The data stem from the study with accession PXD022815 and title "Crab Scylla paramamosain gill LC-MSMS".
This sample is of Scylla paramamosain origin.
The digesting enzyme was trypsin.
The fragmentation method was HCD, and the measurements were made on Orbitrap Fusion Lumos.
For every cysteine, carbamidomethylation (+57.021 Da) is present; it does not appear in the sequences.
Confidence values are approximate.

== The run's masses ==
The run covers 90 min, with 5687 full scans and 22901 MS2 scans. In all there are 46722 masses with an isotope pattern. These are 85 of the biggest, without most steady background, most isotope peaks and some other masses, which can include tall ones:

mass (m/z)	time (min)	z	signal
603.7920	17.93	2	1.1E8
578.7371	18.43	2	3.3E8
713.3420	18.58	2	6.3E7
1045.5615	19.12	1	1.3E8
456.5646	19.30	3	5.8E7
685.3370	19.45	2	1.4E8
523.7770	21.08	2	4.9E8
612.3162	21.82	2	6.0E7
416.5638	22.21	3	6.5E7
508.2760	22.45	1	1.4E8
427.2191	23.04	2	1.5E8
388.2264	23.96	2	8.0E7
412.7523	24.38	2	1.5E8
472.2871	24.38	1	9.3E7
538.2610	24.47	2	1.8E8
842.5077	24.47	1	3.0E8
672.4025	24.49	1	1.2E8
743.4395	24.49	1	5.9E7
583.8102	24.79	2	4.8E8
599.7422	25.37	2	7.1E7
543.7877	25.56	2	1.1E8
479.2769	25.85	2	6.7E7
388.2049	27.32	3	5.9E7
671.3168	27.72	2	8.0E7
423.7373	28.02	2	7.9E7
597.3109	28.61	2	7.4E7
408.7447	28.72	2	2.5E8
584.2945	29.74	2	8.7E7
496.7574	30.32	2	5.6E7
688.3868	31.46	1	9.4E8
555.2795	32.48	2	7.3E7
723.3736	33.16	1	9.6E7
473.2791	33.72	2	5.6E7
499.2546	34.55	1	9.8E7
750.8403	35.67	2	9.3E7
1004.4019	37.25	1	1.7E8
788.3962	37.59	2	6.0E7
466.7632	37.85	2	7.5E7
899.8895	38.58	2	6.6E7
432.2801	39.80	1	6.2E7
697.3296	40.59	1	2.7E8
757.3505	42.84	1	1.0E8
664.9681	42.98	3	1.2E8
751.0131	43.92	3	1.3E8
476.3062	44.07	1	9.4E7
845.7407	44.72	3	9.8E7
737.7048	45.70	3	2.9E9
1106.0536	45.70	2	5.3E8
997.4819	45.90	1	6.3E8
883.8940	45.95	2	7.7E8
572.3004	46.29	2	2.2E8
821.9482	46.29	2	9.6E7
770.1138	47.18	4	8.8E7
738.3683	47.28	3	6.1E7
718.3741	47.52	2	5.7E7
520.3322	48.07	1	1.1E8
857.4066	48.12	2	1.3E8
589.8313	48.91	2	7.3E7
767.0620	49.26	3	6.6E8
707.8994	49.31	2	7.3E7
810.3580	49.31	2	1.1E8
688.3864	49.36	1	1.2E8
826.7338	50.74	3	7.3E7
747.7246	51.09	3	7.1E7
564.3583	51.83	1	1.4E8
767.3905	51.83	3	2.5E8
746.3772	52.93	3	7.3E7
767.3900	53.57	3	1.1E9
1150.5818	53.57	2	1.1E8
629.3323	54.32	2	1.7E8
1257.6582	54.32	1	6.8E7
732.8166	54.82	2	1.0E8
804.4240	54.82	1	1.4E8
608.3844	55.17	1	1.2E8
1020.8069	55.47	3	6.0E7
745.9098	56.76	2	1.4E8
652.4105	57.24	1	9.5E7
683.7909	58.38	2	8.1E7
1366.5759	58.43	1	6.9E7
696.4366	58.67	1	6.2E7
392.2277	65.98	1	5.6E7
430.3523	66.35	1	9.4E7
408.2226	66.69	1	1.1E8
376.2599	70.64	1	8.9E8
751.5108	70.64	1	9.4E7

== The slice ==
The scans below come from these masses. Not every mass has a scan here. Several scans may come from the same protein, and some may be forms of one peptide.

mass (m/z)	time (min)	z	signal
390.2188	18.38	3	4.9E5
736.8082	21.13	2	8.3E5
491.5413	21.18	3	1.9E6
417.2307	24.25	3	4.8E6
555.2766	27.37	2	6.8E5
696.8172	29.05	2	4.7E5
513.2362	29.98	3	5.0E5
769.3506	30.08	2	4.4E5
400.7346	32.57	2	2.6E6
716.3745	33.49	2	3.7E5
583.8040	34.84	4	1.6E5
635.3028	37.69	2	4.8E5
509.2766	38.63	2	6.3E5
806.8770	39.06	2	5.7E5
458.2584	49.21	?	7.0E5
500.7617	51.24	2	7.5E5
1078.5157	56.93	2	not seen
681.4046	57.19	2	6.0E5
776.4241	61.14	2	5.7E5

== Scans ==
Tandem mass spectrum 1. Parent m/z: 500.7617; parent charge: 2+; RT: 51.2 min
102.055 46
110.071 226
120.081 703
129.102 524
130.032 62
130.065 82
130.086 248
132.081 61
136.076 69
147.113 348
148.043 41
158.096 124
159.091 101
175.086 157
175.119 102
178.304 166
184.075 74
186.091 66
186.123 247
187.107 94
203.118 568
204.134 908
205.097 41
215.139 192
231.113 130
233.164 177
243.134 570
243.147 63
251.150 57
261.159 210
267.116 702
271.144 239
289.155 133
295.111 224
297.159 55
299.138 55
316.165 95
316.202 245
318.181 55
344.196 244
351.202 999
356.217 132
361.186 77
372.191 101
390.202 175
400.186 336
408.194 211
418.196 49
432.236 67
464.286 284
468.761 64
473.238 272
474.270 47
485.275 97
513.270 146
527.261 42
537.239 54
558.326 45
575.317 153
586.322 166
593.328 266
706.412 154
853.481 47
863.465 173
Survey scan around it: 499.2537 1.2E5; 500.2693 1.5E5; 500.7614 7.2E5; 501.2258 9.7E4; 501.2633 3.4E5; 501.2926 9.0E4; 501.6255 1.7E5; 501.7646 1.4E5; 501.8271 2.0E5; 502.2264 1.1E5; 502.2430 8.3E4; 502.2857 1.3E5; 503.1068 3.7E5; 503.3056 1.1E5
What each peak is: 147.113 y1 +K; 204.134 y2 +G; 351.202 y3 +F; 464.286 y4 +I; 593.328 y5 +E; 706.412 y6 +L; 853.481 y7 +F; 295.111 b2 +M(+15.99)F; 408.194 b3 +L; 537.239 b4 +E; 129.102 y1-H2O; 130.086 y1-NH3; 186.123 y2-H2O; 187.107 y2-NH3; 575.317 y5-H2O; 231.113 b2-CH4SO; 344.196 b3-CH4SO; 473.238 b4-CH4SO; 586.322 b5-CH4SO; 267.116 a2; 468.761 p-CH4SO++; 205.097 int(FG); 215.139 int(LE-CO); 233.164 int(FL-CO); 243.134 int(LE); 261.159 int(FL); 318.181 int(IFG); 356.217 int(LEI); 372.191 int(FLE-H2O); 390.202 int(FLE); 102.055 E immonium; 120.081 F immonium
Rank 1: M(+15.99)FLEIFGK
Assignment confidence: very high, 99%
Alternative assignments: none
From: Uncharacterized protein (O3P69_003388, A0AAW0UHT6)

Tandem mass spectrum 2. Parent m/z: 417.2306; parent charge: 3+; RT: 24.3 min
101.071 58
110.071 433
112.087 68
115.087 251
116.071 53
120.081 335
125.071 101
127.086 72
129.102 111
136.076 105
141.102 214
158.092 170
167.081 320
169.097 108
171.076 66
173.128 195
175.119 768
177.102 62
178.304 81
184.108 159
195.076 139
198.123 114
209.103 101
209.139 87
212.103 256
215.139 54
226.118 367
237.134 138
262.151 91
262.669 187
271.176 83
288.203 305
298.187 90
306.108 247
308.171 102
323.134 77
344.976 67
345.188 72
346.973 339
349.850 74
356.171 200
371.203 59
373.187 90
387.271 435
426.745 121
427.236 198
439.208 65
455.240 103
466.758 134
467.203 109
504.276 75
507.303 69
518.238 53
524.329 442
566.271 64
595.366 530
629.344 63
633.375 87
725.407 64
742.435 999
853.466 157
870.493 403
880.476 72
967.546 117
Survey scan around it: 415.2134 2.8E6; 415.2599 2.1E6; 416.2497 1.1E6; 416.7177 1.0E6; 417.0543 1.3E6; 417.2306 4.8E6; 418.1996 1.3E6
What each peak is: 175.119 y1 +R; 288.203 y2 +L; 387.271 y3 +V; 524.329 y4 +H; 262.669 y4++; 595.366 y5 +A; 298.187 y5++; 742.435 y6 +F; 870.493 y7 +Q; 967.546 y8 +P; 169.097 b2 +AP; 158.092 y1-NH3; 271.176 y2-NH3; 507.303 y4-NH3; 725.407 y6-NH3; 853.466 y7-NH3; 427.236 y7-NH3++; 141.102 a2; 184.108 int(PN-CO); 198.123 int(PQ-CO); 209.103 int(AH); 209.139 int(HV-CO); 212.103 int(PN); 226.118 int(PQ); 237.134 int(HV); 308.171 int(AHV); 356.171 int(FAH); 373.187 int(PQF); 455.240 int(FAHV); 101.071 Q immonium; 110.071 H immonium; 112.087 R-NH3 immonium; 120.081 F immonium
Rank 1: APNPQFAHVLR
Assignment confidence: very high, 99%
Alternative assignments: none
From: Elongation factor 1-beta (O3P69_002628, A0AAW0UM69)

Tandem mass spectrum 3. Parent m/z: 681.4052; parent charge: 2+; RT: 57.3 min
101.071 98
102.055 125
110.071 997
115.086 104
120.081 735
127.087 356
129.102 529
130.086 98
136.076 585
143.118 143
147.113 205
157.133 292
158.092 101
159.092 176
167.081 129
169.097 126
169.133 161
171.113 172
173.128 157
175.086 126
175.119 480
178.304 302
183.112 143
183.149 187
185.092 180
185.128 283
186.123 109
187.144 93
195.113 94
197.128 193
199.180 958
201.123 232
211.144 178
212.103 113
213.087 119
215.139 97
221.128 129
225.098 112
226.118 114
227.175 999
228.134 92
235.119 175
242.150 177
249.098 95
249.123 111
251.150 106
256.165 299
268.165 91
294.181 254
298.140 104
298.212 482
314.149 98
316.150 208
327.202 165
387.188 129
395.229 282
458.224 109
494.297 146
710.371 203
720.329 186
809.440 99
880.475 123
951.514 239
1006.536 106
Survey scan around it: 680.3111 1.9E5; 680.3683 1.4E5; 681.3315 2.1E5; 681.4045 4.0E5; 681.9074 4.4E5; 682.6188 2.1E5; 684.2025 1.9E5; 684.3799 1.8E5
What each peak is: 147.113 y1 +K; 294.181 y2 +F; 395.229 y3 +T; 494.297 y4 +V; 710.371 y6 +TD; 809.440 y7 +V; 880.475 y8 +A; 951.514 y9 +A; 227.175 b2 +LL; 298.212 b3 +A; 129.102 y1-H2O; 130.086 y1-NH3; 199.180 a2; 242.150 int(AAV); 256.165 int(AIA); 298.140 int(VTD-H2O); 316.150 int(VTD); 327.202 int(AIAA); 387.188 int(AVTD); 120.081 F immonium
Rank 1: LLAIAAVTDVTFK
Assignment confidence: very high, 99%
Alternative assignments: none
From: 60S acidic ribosomal protein P0 (O3P69_020150, A0AAW0TK62)

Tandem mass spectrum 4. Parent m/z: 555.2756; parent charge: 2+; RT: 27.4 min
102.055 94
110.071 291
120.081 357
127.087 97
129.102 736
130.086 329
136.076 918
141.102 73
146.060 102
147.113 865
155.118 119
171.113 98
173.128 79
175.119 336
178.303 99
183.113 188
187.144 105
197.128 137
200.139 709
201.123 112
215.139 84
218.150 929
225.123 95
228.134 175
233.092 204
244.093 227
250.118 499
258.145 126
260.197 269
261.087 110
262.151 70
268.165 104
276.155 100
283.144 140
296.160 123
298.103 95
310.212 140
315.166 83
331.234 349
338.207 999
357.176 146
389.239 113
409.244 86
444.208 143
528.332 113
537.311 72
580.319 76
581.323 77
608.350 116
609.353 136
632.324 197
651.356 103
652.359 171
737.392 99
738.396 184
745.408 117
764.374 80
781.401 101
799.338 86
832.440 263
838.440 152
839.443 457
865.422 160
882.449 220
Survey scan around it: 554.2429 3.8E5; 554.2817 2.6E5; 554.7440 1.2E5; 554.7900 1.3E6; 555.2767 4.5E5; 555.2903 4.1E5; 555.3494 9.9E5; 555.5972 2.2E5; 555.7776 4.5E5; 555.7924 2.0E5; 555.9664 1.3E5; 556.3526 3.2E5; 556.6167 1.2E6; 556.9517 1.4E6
What each peak is: 147.113 y1 +K; 276.155 y2 +E; 389.239 y3 +L; 632.324 y5 +NE; 745.408 y6 +I; 832.440 y7 +S; 129.102 y1-H2O; 130.086 y1-NH3; 258.145 y2-H2O; 261.087 b2-NH3; 250.118 a2; 315.166 int(SIN); 357.176 int(INE); 444.208 int(SINE); 102.055 E immonium; 136.076 Y immonium
Rank 1: NYSINELEK
Assignment confidence: very high, 99%
Alternative assignments: none
From: glutamate dehydrogenase [NAD(P)(+)] (GDH, A0A0B5CZE6)

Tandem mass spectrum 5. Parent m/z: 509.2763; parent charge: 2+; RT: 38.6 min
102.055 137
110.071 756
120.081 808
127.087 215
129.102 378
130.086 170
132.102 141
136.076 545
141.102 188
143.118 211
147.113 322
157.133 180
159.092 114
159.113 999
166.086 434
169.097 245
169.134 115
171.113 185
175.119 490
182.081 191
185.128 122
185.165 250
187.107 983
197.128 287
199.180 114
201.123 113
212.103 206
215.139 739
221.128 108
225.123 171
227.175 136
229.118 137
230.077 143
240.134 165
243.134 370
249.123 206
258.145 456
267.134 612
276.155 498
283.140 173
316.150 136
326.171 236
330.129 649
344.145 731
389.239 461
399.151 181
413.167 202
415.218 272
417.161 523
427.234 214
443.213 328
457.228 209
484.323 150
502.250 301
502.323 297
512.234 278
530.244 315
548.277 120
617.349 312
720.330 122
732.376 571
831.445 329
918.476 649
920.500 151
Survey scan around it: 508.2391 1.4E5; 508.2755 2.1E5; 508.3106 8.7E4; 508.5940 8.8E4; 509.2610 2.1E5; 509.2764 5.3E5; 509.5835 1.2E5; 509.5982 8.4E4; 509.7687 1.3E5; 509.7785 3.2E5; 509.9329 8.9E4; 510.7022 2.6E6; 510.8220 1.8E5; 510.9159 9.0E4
What each peak is: 147.113 y1 +K; 276.155 y2 +E; 389.239 y3 +I; 502.323 y4 +L; 617.349 y5 +D; 732.376 y6 +D; 831.445 y7 +V; 918.476 y8 +S; 187.107 b2 +VS; 129.102 y1-H2O; 130.086 y1-NH3; 258.145 y2-H2O; 169.097 b2-H2O; 159.113 a2; 330.129 int(VDD); 344.145 int(DDL); 417.161 int(SVDD); 443.213 int(VDDL); 457.228 int(DDLI); 102.055 E immonium
Rank 1: VSVDDLIEK
Assignment confidence: very high, 99%
Alternative assignments: none
From: Elongation factor 1-beta (O3P69_002628, A0AAW0UM69)

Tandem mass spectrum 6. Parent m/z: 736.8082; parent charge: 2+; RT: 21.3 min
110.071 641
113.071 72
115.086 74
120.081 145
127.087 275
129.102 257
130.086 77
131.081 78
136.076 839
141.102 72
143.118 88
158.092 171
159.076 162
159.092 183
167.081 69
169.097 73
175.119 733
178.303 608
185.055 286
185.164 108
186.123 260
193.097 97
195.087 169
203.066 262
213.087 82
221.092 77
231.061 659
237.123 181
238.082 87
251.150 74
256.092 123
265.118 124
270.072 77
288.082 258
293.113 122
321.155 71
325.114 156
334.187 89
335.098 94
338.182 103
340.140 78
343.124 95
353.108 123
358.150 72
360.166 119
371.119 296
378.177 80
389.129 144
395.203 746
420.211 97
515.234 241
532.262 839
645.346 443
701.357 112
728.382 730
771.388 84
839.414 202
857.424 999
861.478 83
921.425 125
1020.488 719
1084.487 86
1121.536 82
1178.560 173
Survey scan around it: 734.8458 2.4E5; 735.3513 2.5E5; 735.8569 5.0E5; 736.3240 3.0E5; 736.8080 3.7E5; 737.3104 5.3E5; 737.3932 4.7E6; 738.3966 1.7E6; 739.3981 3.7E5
What each peak is: 175.119 y1 +R; 338.182 y2 +Y; 395.203 y3 +G; 532.262 y4 +H; 645.346 y5 +I; 921.425 y7 +EM(+15.99); 1084.487 y8 +Y; 231.061 b2 +DD; 288.082 b3 +G; 389.129 b4 +T; 158.092 y1-NH3; 321.155 y2-NH3; 378.177 y3-NH3; 515.234 y4-NH3; 728.382 y6-CH4SO; 857.424 y7-CH4SO; 1020.488 y8-CH4SO; 1121.536 y9-CH4SO; 1178.560 y10-CH4SO; 270.072 b3-H2O; 371.119 b4-H2O; 203.066 a2; 131.081 int(GT-CO); 159.076 int(GT); 193.097 int(GY-CO); 195.087 int(HG); 221.092 int(GY); 237.123 int(TY-CO); 251.150 int(IH); 265.118 int(TY); 293.113 int(YE); 358.150 int(HGY); 110.071 H immonium; 136.076 Y immonium
Rank 1: DDGTYEM(+15.99)IHGYR
Assignment confidence: very high, 99%
Alternative assignments: none
From: glutamate dehydrogenase [NAD(P)(+)] (GDH, A0A0B5CZE6)

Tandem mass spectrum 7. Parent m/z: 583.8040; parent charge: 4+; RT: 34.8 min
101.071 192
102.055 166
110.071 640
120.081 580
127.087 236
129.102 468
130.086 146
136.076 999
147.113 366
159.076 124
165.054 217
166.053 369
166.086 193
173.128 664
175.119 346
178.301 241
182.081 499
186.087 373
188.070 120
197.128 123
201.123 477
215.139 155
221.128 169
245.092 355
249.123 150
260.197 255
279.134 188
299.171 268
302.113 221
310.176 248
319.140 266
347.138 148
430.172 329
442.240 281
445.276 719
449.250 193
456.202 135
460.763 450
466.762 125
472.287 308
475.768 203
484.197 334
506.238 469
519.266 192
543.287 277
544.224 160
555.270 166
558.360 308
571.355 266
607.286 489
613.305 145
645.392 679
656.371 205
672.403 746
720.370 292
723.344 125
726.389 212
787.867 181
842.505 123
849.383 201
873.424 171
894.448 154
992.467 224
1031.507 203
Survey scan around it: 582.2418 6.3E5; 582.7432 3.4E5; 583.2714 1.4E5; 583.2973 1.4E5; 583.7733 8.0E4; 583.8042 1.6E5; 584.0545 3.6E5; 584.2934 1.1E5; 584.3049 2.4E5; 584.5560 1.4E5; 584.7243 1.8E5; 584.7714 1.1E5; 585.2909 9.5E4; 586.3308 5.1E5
What each peak is: 147.113 y1 +K; 260.197 y2 +I; 445.276 y4 +GQ; 558.360 y5 +I; 645.392 y6 +S; 347.138 b3 +M(+15.99)AQ; 484.197 b4 +H; 894.448 b8; 1031.507 b9 +H; 723.344 b13++; 787.867 b14++ +E; 129.102 y1-H2O; 130.086 y1-NH3; 519.266 b5-CH4SO; 319.140 a3; 456.202 a4; 299.171 int(IGQ); 449.250 int(PTLH); 544.224 int(PTSEE); 101.071 Q immonium; 102.055 E immonium; 110.071 H immonium
Rank 1: M(+15.99)AQHVPTLHPTSEELSIGQIK
Assignment confidence: very high, 99%
Alternative assignments: none
From: small monomeric GTPase (O3P69_004901, A0AAW0UFJ5)

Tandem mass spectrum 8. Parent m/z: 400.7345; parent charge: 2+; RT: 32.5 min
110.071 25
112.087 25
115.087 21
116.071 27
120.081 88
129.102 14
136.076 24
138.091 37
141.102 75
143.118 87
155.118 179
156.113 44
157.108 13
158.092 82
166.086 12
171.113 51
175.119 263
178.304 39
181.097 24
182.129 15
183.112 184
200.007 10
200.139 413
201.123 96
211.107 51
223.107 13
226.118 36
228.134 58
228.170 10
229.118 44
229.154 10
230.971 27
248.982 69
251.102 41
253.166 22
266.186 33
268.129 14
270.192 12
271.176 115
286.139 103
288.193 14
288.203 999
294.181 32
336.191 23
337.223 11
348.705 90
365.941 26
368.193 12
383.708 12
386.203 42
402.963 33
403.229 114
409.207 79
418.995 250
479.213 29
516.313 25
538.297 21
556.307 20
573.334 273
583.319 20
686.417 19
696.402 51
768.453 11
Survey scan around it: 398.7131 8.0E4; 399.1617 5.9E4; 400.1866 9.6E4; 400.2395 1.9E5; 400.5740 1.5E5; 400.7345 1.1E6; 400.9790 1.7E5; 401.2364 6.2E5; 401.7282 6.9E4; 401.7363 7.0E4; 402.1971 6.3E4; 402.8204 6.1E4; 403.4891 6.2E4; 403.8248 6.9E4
What each peak is: 175.119 y1 +R; 288.203 y2 +L; 403.229 y3 +D; 516.313 y4 +I; 573.334 y5 +G; 686.417 y6 +L; 228.134 b2 +NL; 157.108 y1-H2O; 158.092 y1-NH3; 270.192 y2-H2O; 271.176 y2-NH3; 386.203 y3-NH3; 556.307 y5-NH3; 211.107 b2-NH3; 268.129 b3-NH3; 200.139 a2; 143.118 int(LG-CO); 171.113 int(LG); 201.123 int(ID-CO); 229.118 int(ID); 286.139 int(GID); 112.087 R-NH3 immonium
Rank 1: NLGIDLR
Assignment confidence: very high, 99%
Alternative assignments: none
From: glutamate dehydrogenase [NAD(P)(+)] (GDH, A0A0B5CZE6)

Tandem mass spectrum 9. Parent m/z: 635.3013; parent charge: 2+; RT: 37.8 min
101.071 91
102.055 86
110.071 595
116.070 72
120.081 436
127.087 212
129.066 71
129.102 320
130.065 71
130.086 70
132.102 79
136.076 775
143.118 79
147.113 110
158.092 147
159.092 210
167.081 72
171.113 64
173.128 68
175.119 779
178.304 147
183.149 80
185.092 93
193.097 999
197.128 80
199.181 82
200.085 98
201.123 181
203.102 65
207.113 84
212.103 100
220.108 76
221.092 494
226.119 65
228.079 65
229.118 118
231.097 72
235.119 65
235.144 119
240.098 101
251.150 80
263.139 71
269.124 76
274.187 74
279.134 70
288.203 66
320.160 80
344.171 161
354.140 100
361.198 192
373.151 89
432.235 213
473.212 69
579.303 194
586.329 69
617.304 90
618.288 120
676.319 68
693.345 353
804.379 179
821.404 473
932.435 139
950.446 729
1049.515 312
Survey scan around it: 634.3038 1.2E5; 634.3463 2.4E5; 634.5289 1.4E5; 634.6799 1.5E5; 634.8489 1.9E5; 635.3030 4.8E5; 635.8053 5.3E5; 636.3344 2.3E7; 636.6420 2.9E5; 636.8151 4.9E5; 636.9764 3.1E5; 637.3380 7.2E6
What each peak is: 175.119 y1 +R; 361.198 y2 +W; 432.235 y3 +A; 579.303 y4 +F; 693.345 y5 +N; 821.404 y6 +Q; 950.446 y7 +E; 1049.515 y8 +V; 221.092 b2 +GY; 320.160 b3 +V; 158.092 y1-NH3; 344.171 y2-NH3; 676.319 y5-NH3; 804.379 y6-NH3; 932.435 y7-H2O; 193.097 a2; 201.123 int(VE-CO); 229.118 int(VE); 235.144 int(YV-CO); 263.139 int(YV); 101.071 Q immonium; 102.055 E immonium; 120.081 F immonium; 136.076 Y immonium; 159.092 W immonium
Rank 1: GYVEQNFAWR
Assignment confidence: very high, 99%
Alternative assignments: none
From: Plectin/eS10 N-terminal domain-containing protein (O3P69_016606, A0AAW0SY20)

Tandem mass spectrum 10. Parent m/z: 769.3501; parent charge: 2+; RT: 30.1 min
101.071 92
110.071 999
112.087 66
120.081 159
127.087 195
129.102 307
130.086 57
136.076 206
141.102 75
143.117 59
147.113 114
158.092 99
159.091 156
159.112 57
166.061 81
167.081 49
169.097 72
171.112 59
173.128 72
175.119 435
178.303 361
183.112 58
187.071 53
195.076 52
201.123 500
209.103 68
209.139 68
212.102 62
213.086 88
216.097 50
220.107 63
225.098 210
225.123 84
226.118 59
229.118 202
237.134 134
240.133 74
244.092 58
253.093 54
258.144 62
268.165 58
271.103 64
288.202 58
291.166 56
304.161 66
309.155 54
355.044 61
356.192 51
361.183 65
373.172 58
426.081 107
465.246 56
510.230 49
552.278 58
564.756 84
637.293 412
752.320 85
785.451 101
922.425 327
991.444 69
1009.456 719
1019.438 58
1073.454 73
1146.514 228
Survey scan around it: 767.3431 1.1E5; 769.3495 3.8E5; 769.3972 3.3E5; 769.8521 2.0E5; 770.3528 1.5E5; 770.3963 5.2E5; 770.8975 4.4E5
What each peak is: 175.119 y1 +R; 304.161 y2 +E; 1073.454 y9; 229.118 b2 +DI; 465.246 b4 +VH; 552.278 b5 +S; 158.092 y1-NH3; 637.293 y5-CH4SO; 752.320 y6-CH4SO; 922.425 y8-CH4SO; 1009.456 y9-CH4SO; 1146.514 y10-CH4SO; 201.123 a2; 240.133 int(SGL-H2O); 258.144 int(SGL); 373.172 int(SGLD); 110.071 H immonium; 112.087 R-NH3 immonium; 136.076 Y immonium
Rank 1: DIVHSGLDYSM(+15.99)ER
Assignment confidence: high, 90%
Alternative assignments: none
From: glutamate dehydrogenase [NAD(P)(+)] (GDH, A0A0B5CZE6)

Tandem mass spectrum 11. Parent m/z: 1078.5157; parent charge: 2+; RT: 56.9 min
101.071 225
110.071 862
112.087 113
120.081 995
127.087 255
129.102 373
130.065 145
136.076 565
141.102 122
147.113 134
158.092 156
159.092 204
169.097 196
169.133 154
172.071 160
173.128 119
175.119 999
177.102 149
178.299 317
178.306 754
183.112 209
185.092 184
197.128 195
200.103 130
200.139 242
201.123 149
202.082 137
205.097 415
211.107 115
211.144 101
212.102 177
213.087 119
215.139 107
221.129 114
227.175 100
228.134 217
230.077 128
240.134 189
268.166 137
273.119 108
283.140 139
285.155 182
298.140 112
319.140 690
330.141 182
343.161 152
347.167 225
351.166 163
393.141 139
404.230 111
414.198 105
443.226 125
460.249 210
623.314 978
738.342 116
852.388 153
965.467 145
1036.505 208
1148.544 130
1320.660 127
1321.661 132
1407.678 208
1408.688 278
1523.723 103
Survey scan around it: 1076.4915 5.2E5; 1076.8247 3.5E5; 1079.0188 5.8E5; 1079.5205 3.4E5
What each peak is: 175.119 y1 +R; 347.167 y3 +GD; 460.249 y4 +L; 623.314 y5 +Y; 738.342 y6 +D; 852.388 y7 +N; 965.467 y8 +L; 1036.505 y9 +A; 1320.660 y12 +GVQ; 1407.678 y13 +S; 205.097 b2 +FG; 319.140 b3 +N; 158.092 y1-NH3; 273.119 y2-NH3; 330.141 y3-NH3; 443.226 y4-NH3; 177.102 a2; 172.071 int(GN); 197.128 int(LT-H2O); 200.103 int(QA); 200.139 int(NL-CO); 202.082 int(ND-CO); 215.139 int(LT); 228.134 int(NL); 230.077 int(ND); 285.155 int(GNL); 343.161 int(LND); 393.141 int(NDY); 414.198 int(ALND); 101.071 Q immonium; 112.087 R-NH3 immonium; 120.081 F immonium; 136.076 Y immonium; 1321.661 y12 isotope; 1408.688 y13 isotope
Rank 1: FGNLTTDSGVQALNDYLGDR
Assignment confidence: very high, 99%
Alternative assignments: none
From: Elongation factor 1-beta (O3P69_002628, A0AAW0UM69)

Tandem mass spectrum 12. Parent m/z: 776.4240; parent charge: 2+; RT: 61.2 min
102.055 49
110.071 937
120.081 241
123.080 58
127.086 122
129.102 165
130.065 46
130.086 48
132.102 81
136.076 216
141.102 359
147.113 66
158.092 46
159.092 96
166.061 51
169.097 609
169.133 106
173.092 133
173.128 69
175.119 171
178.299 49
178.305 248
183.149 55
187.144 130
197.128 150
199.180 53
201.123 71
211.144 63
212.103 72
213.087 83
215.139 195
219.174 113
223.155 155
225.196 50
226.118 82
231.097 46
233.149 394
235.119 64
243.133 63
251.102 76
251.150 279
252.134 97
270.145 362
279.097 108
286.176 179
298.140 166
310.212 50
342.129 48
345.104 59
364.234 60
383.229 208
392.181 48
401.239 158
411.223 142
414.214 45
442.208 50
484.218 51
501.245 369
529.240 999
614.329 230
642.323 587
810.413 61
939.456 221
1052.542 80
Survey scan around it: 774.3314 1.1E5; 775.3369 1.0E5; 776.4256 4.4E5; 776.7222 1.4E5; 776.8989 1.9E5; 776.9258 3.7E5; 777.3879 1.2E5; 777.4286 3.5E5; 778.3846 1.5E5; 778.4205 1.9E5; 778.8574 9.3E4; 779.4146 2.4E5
What each peak is: 132.102 y1 +L; 233.149 y2 +T; 401.239 y4 +PA; 279.097 b2 +DY; 392.181 b3 +L; 529.240 b4 +H; 642.323 b5 +L; 810.413 b7 +PA; 939.456 b8 +E; 1052.542 b9 +I; 215.139 y2-H2O; 286.176 y3-H2O; 383.229 y4-H2O; 251.102 a2; 501.245 a4; 614.329 a5; 141.102 int(PA-CO); 169.097 int(PA); 169.133 int(VP-CO); 173.092 int(AT); 183.149 int(LP-CO); 197.128 int(VP); 211.144 int(LP); 223.155 int(LH-CO); 243.133 int(EI); 251.150 int(LH); 252.134 int(PAT-H2O); 270.145 int(PAT); 298.140 int(PAE); 310.212 int(IVP); 364.234 int(LHL); 411.223 int(LPAE); 414.214 int(YLH); 102.055 E immonium; 110.071 H immonium; 136.076 Y immonium
Rank 1: DYLHLPAEIVPATL
Assignment confidence: very high, 99%
Alternative assignments: none
From: Plectin/eS10 N-terminal domain-containing protein (O3P69_016606, A0AAW0SY20)

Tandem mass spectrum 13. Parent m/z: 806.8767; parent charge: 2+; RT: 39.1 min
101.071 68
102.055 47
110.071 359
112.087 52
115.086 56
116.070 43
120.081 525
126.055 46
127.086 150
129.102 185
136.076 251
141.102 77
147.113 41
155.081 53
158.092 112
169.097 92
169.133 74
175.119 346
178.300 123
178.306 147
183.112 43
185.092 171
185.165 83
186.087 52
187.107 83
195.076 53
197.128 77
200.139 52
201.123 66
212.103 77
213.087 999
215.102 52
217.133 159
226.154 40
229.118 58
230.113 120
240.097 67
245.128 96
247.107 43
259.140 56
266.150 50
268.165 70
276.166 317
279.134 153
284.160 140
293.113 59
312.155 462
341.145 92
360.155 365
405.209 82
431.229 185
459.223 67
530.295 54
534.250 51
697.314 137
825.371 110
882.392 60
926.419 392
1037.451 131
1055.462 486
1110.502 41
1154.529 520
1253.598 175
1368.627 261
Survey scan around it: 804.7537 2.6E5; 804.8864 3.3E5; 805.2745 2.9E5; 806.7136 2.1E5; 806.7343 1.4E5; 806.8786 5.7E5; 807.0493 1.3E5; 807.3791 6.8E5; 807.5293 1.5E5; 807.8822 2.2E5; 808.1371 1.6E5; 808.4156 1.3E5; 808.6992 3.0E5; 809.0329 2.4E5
What each peak is: 175.119 y1 +R; 276.166 y2 +T; 405.209 y3 +E; 534.250 y4 +E; 697.314 y5 +Y; 825.371 y6 +Q; 926.419 y7 +T; 1055.462 y8 +E; 1154.529 y9 +V; 1253.598 y10 +V; 1368.627 y11 +D; 245.128 b2 +FP; 360.155 b3 +D; 459.223 b4 +V; 158.092 y1-NH3; 259.140 y2-NH3; 1037.451 y8-H2O; 217.133 a2; 431.229 a4; 185.092 int(PD-CO); 187.107 int(DV-CO); 201.123 int(VE-CO); 212.103 int(TQ-H2O); 213.087 int(PD); 215.102 int(DV); 229.118 int(VE); 230.113 int(TQ); 293.113 int(YE); 312.155 int(PDV); 101.071 Q immonium; 102.055 E immonium; 112.087 R-NH3 immonium; 120.081 F immonium; 136.076 Y immonium
Rank 1: FPDVVETQYEETR
Assignment confidence: very high, 99%
Alternative assignments: none
From: Methionine adenosyltransferase 2 subunit beta (O3P69_007753, A0AAW0UXE7)

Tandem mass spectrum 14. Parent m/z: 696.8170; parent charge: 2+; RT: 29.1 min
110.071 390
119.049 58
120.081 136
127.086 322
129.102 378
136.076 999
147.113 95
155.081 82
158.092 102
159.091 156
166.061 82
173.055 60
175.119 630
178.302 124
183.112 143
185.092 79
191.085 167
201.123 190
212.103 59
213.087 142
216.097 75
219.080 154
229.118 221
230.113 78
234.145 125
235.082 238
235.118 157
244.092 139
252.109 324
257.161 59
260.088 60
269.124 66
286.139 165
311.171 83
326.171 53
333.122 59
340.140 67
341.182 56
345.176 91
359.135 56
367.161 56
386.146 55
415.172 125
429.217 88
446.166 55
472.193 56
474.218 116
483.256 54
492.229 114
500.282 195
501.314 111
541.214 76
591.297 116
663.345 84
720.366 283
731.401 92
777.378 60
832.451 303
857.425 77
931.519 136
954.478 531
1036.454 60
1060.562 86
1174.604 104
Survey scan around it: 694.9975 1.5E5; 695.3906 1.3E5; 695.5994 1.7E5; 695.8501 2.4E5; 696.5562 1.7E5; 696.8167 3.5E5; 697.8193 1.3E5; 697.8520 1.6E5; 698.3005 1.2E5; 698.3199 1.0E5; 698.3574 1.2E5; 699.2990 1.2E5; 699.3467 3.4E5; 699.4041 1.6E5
What each peak is: 147.113 y1 +K; 234.145 y2 +S; 492.229 y4 +EE; 591.297 y5 +V; 777.378 y6 +W; 1036.454 y9 +SGD; 229.118 b2 +LD; 286.139 b3 +G; 129.102 y1-H2O; 345.176 y3-H2O; 474.218 y4-H2O; 201.123 a2; 159.091 W immonium
Rank 1: LDGASGDWVEESK
Assignment confidence: very high, 99%
Alternative assignments: none
From: Protein SEC13 homolog (O3P69_012264, A0AAW0TCB7)

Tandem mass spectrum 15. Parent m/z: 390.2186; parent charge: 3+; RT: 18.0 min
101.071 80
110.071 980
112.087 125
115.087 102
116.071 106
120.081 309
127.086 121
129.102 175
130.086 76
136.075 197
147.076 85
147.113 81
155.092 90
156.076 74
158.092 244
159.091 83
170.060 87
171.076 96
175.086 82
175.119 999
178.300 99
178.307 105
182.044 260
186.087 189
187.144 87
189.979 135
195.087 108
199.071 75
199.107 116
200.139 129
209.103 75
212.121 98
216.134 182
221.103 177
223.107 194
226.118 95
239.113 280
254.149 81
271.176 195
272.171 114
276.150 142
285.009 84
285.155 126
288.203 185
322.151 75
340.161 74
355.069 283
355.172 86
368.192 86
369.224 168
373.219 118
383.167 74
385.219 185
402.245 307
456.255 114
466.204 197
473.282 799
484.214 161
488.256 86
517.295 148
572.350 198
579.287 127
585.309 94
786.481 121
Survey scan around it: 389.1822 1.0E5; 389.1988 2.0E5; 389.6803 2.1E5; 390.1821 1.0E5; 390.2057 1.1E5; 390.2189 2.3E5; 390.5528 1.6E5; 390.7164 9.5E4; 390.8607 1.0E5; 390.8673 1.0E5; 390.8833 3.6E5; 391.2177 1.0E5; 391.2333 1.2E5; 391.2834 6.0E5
What each peak is: 175.119 y1 +R; 288.203 y2 +L; 402.245 y3 +N; 473.282 y4 +A; 572.350 y5 +V; 786.481 y7 +TL; 383.167 b4; 484.214 b5 +T; 158.092 y1-NH3; 271.176 y2-NH3; 385.219 y3-NH3; 456.255 y4-NH3; 466.204 b5-H2O; 579.287 b6-H2O; 355.172 a4; 186.087 int(AN); 221.103 int(TH-H2O); 239.113 int(TH); 285.155 int(VAN); 322.151 int(THT-H2O); 340.161 int(THT); 110.071 H immonium; 112.087 R-NH3 immonium
Rank 1: GSTHTLVANLR
Assignment confidence: very high, 99%
Alternative assignments: none
From: Protein SEC13 homolog (O3P69_012264, A0AAW0TCB7)

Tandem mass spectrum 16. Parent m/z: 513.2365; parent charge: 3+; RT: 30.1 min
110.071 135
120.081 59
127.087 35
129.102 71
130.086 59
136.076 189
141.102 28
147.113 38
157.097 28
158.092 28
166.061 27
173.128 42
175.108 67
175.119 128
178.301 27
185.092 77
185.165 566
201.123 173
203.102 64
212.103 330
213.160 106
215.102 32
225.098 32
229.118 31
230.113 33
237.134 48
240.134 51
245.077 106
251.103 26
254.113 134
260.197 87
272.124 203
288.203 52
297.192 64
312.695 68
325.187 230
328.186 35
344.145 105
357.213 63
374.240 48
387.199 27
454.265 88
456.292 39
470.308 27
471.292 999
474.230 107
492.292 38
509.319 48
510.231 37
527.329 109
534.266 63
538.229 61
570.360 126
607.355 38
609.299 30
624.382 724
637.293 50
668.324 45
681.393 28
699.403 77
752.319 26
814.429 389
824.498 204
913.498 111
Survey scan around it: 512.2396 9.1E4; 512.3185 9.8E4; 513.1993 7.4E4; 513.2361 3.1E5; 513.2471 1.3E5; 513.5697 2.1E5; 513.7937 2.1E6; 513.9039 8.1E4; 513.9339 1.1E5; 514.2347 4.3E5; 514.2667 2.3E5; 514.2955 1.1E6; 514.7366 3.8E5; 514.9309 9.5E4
What each peak is: 175.119 y1 +R; 538.229 y4 +SM(+15.99)E; 229.118 b2 +DI; 328.186 b3 +V; 609.299 b6 +HSG; 158.092 y1-NH3; 387.199 y3-CH4SO; 474.230 y4-CH4SO; 637.293 y5-CH4SO; 752.319 y6-CH4SO; 534.266 b5-H2O; 201.123 a2; 110.071 H immonium; 136.076 Y immonium
Rank 1: DIVHSGLDYSM(+15.99)ER
Assignment confidence: high, 90%
Alternative assignments: none
From: glutamate dehydrogenase [NAD(P)(+)] (GDH, A0A0B5CZE6)

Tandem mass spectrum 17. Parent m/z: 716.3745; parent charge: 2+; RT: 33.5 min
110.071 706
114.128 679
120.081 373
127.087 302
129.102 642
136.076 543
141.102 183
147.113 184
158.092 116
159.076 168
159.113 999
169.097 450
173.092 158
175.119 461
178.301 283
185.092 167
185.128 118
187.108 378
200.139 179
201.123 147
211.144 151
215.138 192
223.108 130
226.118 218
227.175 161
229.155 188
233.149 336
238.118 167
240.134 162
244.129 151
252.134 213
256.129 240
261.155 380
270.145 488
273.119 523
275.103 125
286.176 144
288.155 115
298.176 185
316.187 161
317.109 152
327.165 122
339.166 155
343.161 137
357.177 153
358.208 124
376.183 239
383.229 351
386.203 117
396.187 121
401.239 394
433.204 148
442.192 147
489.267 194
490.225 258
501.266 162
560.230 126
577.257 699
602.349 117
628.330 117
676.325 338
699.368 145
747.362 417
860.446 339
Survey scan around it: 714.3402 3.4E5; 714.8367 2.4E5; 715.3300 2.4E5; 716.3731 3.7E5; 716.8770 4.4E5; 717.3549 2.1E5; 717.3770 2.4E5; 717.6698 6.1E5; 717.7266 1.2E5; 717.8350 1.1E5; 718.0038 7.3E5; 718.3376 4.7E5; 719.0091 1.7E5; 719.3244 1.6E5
What each peak is: 147.113 y1 +K; 261.155 y2 +N; 376.183 y3 +D; 433.204 y4 +G; 490.225 y5 +G; 577.257 y6 +S; 676.325 y7 +V; 747.362 y8 +A; 860.446 y9 +L; 187.108 b2 +SV; 288.155 b3 +T; 129.102 y1-H2O; 244.129 y2-NH3; 560.230 y6-NH3; 169.097 b2-H2O; 270.145 b3-H2O; 327.165 b4-H2O; 442.192 b5-NH3; 159.113 a2; 273.119 int(TGN); 317.109 int(SGGD); 386.203 int(TGNI)
Rank 1: SVTGNILAVSGGDNK
Assignment confidence: very high, 99%
Alternative assignments: none
From: Protein SEC13 homolog (O3P69_012264, A0AAW0TCB7)

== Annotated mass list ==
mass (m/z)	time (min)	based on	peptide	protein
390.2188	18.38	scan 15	GSTHTLVANLR	Protein SEC13 homolog (A0AAW0TCB7)
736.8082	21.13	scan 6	DDGTYEM(+15.99)IHGYR	GDH
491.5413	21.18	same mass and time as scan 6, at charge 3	DDGTYEM(+15.99)IHGYR	GDH
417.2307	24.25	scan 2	APNPQFAHVLR	Elongation factor 1-beta (A0AAW0UM69)
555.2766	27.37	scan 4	NYSINELEK	GDH
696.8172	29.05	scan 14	LDGASGDWVEESK	Protein SEC13 homolog (A0AAW0TCB7)
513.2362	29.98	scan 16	DIVHSGLDYSM(+15.99)ER	GDH
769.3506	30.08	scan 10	DIVHSGLDYSM(+15.99)ER	GDH
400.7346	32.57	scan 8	NLGIDLR	GDH
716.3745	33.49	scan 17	SVTGNILAVSGGDNK	Protein SEC13 homolog (A0AAW0TCB7)
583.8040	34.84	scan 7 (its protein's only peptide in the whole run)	M(+15.99)AQHVPTLHPTSEELSIGQIK	small monomeric GTPase (A0AAW0UFJ5) (rests on one peptide)
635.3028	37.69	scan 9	GYVEQNFAWR	Plectin/eS10 N-terminal domain-containing protein (A0AAW0SY20)
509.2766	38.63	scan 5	VSVDDLIEK	Elongation factor 1-beta (A0AAW0UM69)
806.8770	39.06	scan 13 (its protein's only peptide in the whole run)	FPDVVETQYEETR	Methionine adenosyltransferase 2 subunit beta (A0AAW0UXE7) (rests on one peptide)
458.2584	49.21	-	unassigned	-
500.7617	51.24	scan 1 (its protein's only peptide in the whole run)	M(+15.99)FLEIFGK	Uncharacterized protein (A0AAW0UHT6) (rests on one peptide)
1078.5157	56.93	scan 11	FGNLTTDSGVQALNDYLGDR	Elongation factor 1-beta (A0AAW0UM69)
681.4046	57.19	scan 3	LLAIAAVTDVTFK	60S acidic ribosomal protein P0 (A0AAW0TK62)
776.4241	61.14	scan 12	DYLHLPAEIVPATL	Plectin/eS10 N-terminal domain-containing protein (A0AAW0SY20)

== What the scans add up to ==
- Scans 2, 5 and 11: 3 peptides of Elongation factor 1-beta (O3P69_002628, A0AAW0UM69). These scans cover residues 60-79, 101-111 and 246-254 of its 273 residues.
- Scans 4, 6, 8, 10 and 16: 4 peptides of glutamate dehydrogenase [NAD(P)(+)] (GDH, A0A0B5CZE6). These scans cover residues 119-130, 186-194, 499-511 and 524-530 of its 553 residues.
- Scans 9 and 12: 2 peptides of Plectin/eS10 N-terminal domain-containing protein (O3P69_016606, A0AAW0SY20). These scans cover residues 54-63 and 79-92 of its 155 residues.
- Scans 14, 15 and 17: 3 peptides of Protein SEC13 homolog (O3P69_012264, A0AAW0TCB7). These scans cover residues 54-64, 204-216 and 279-293 of its 323 residues.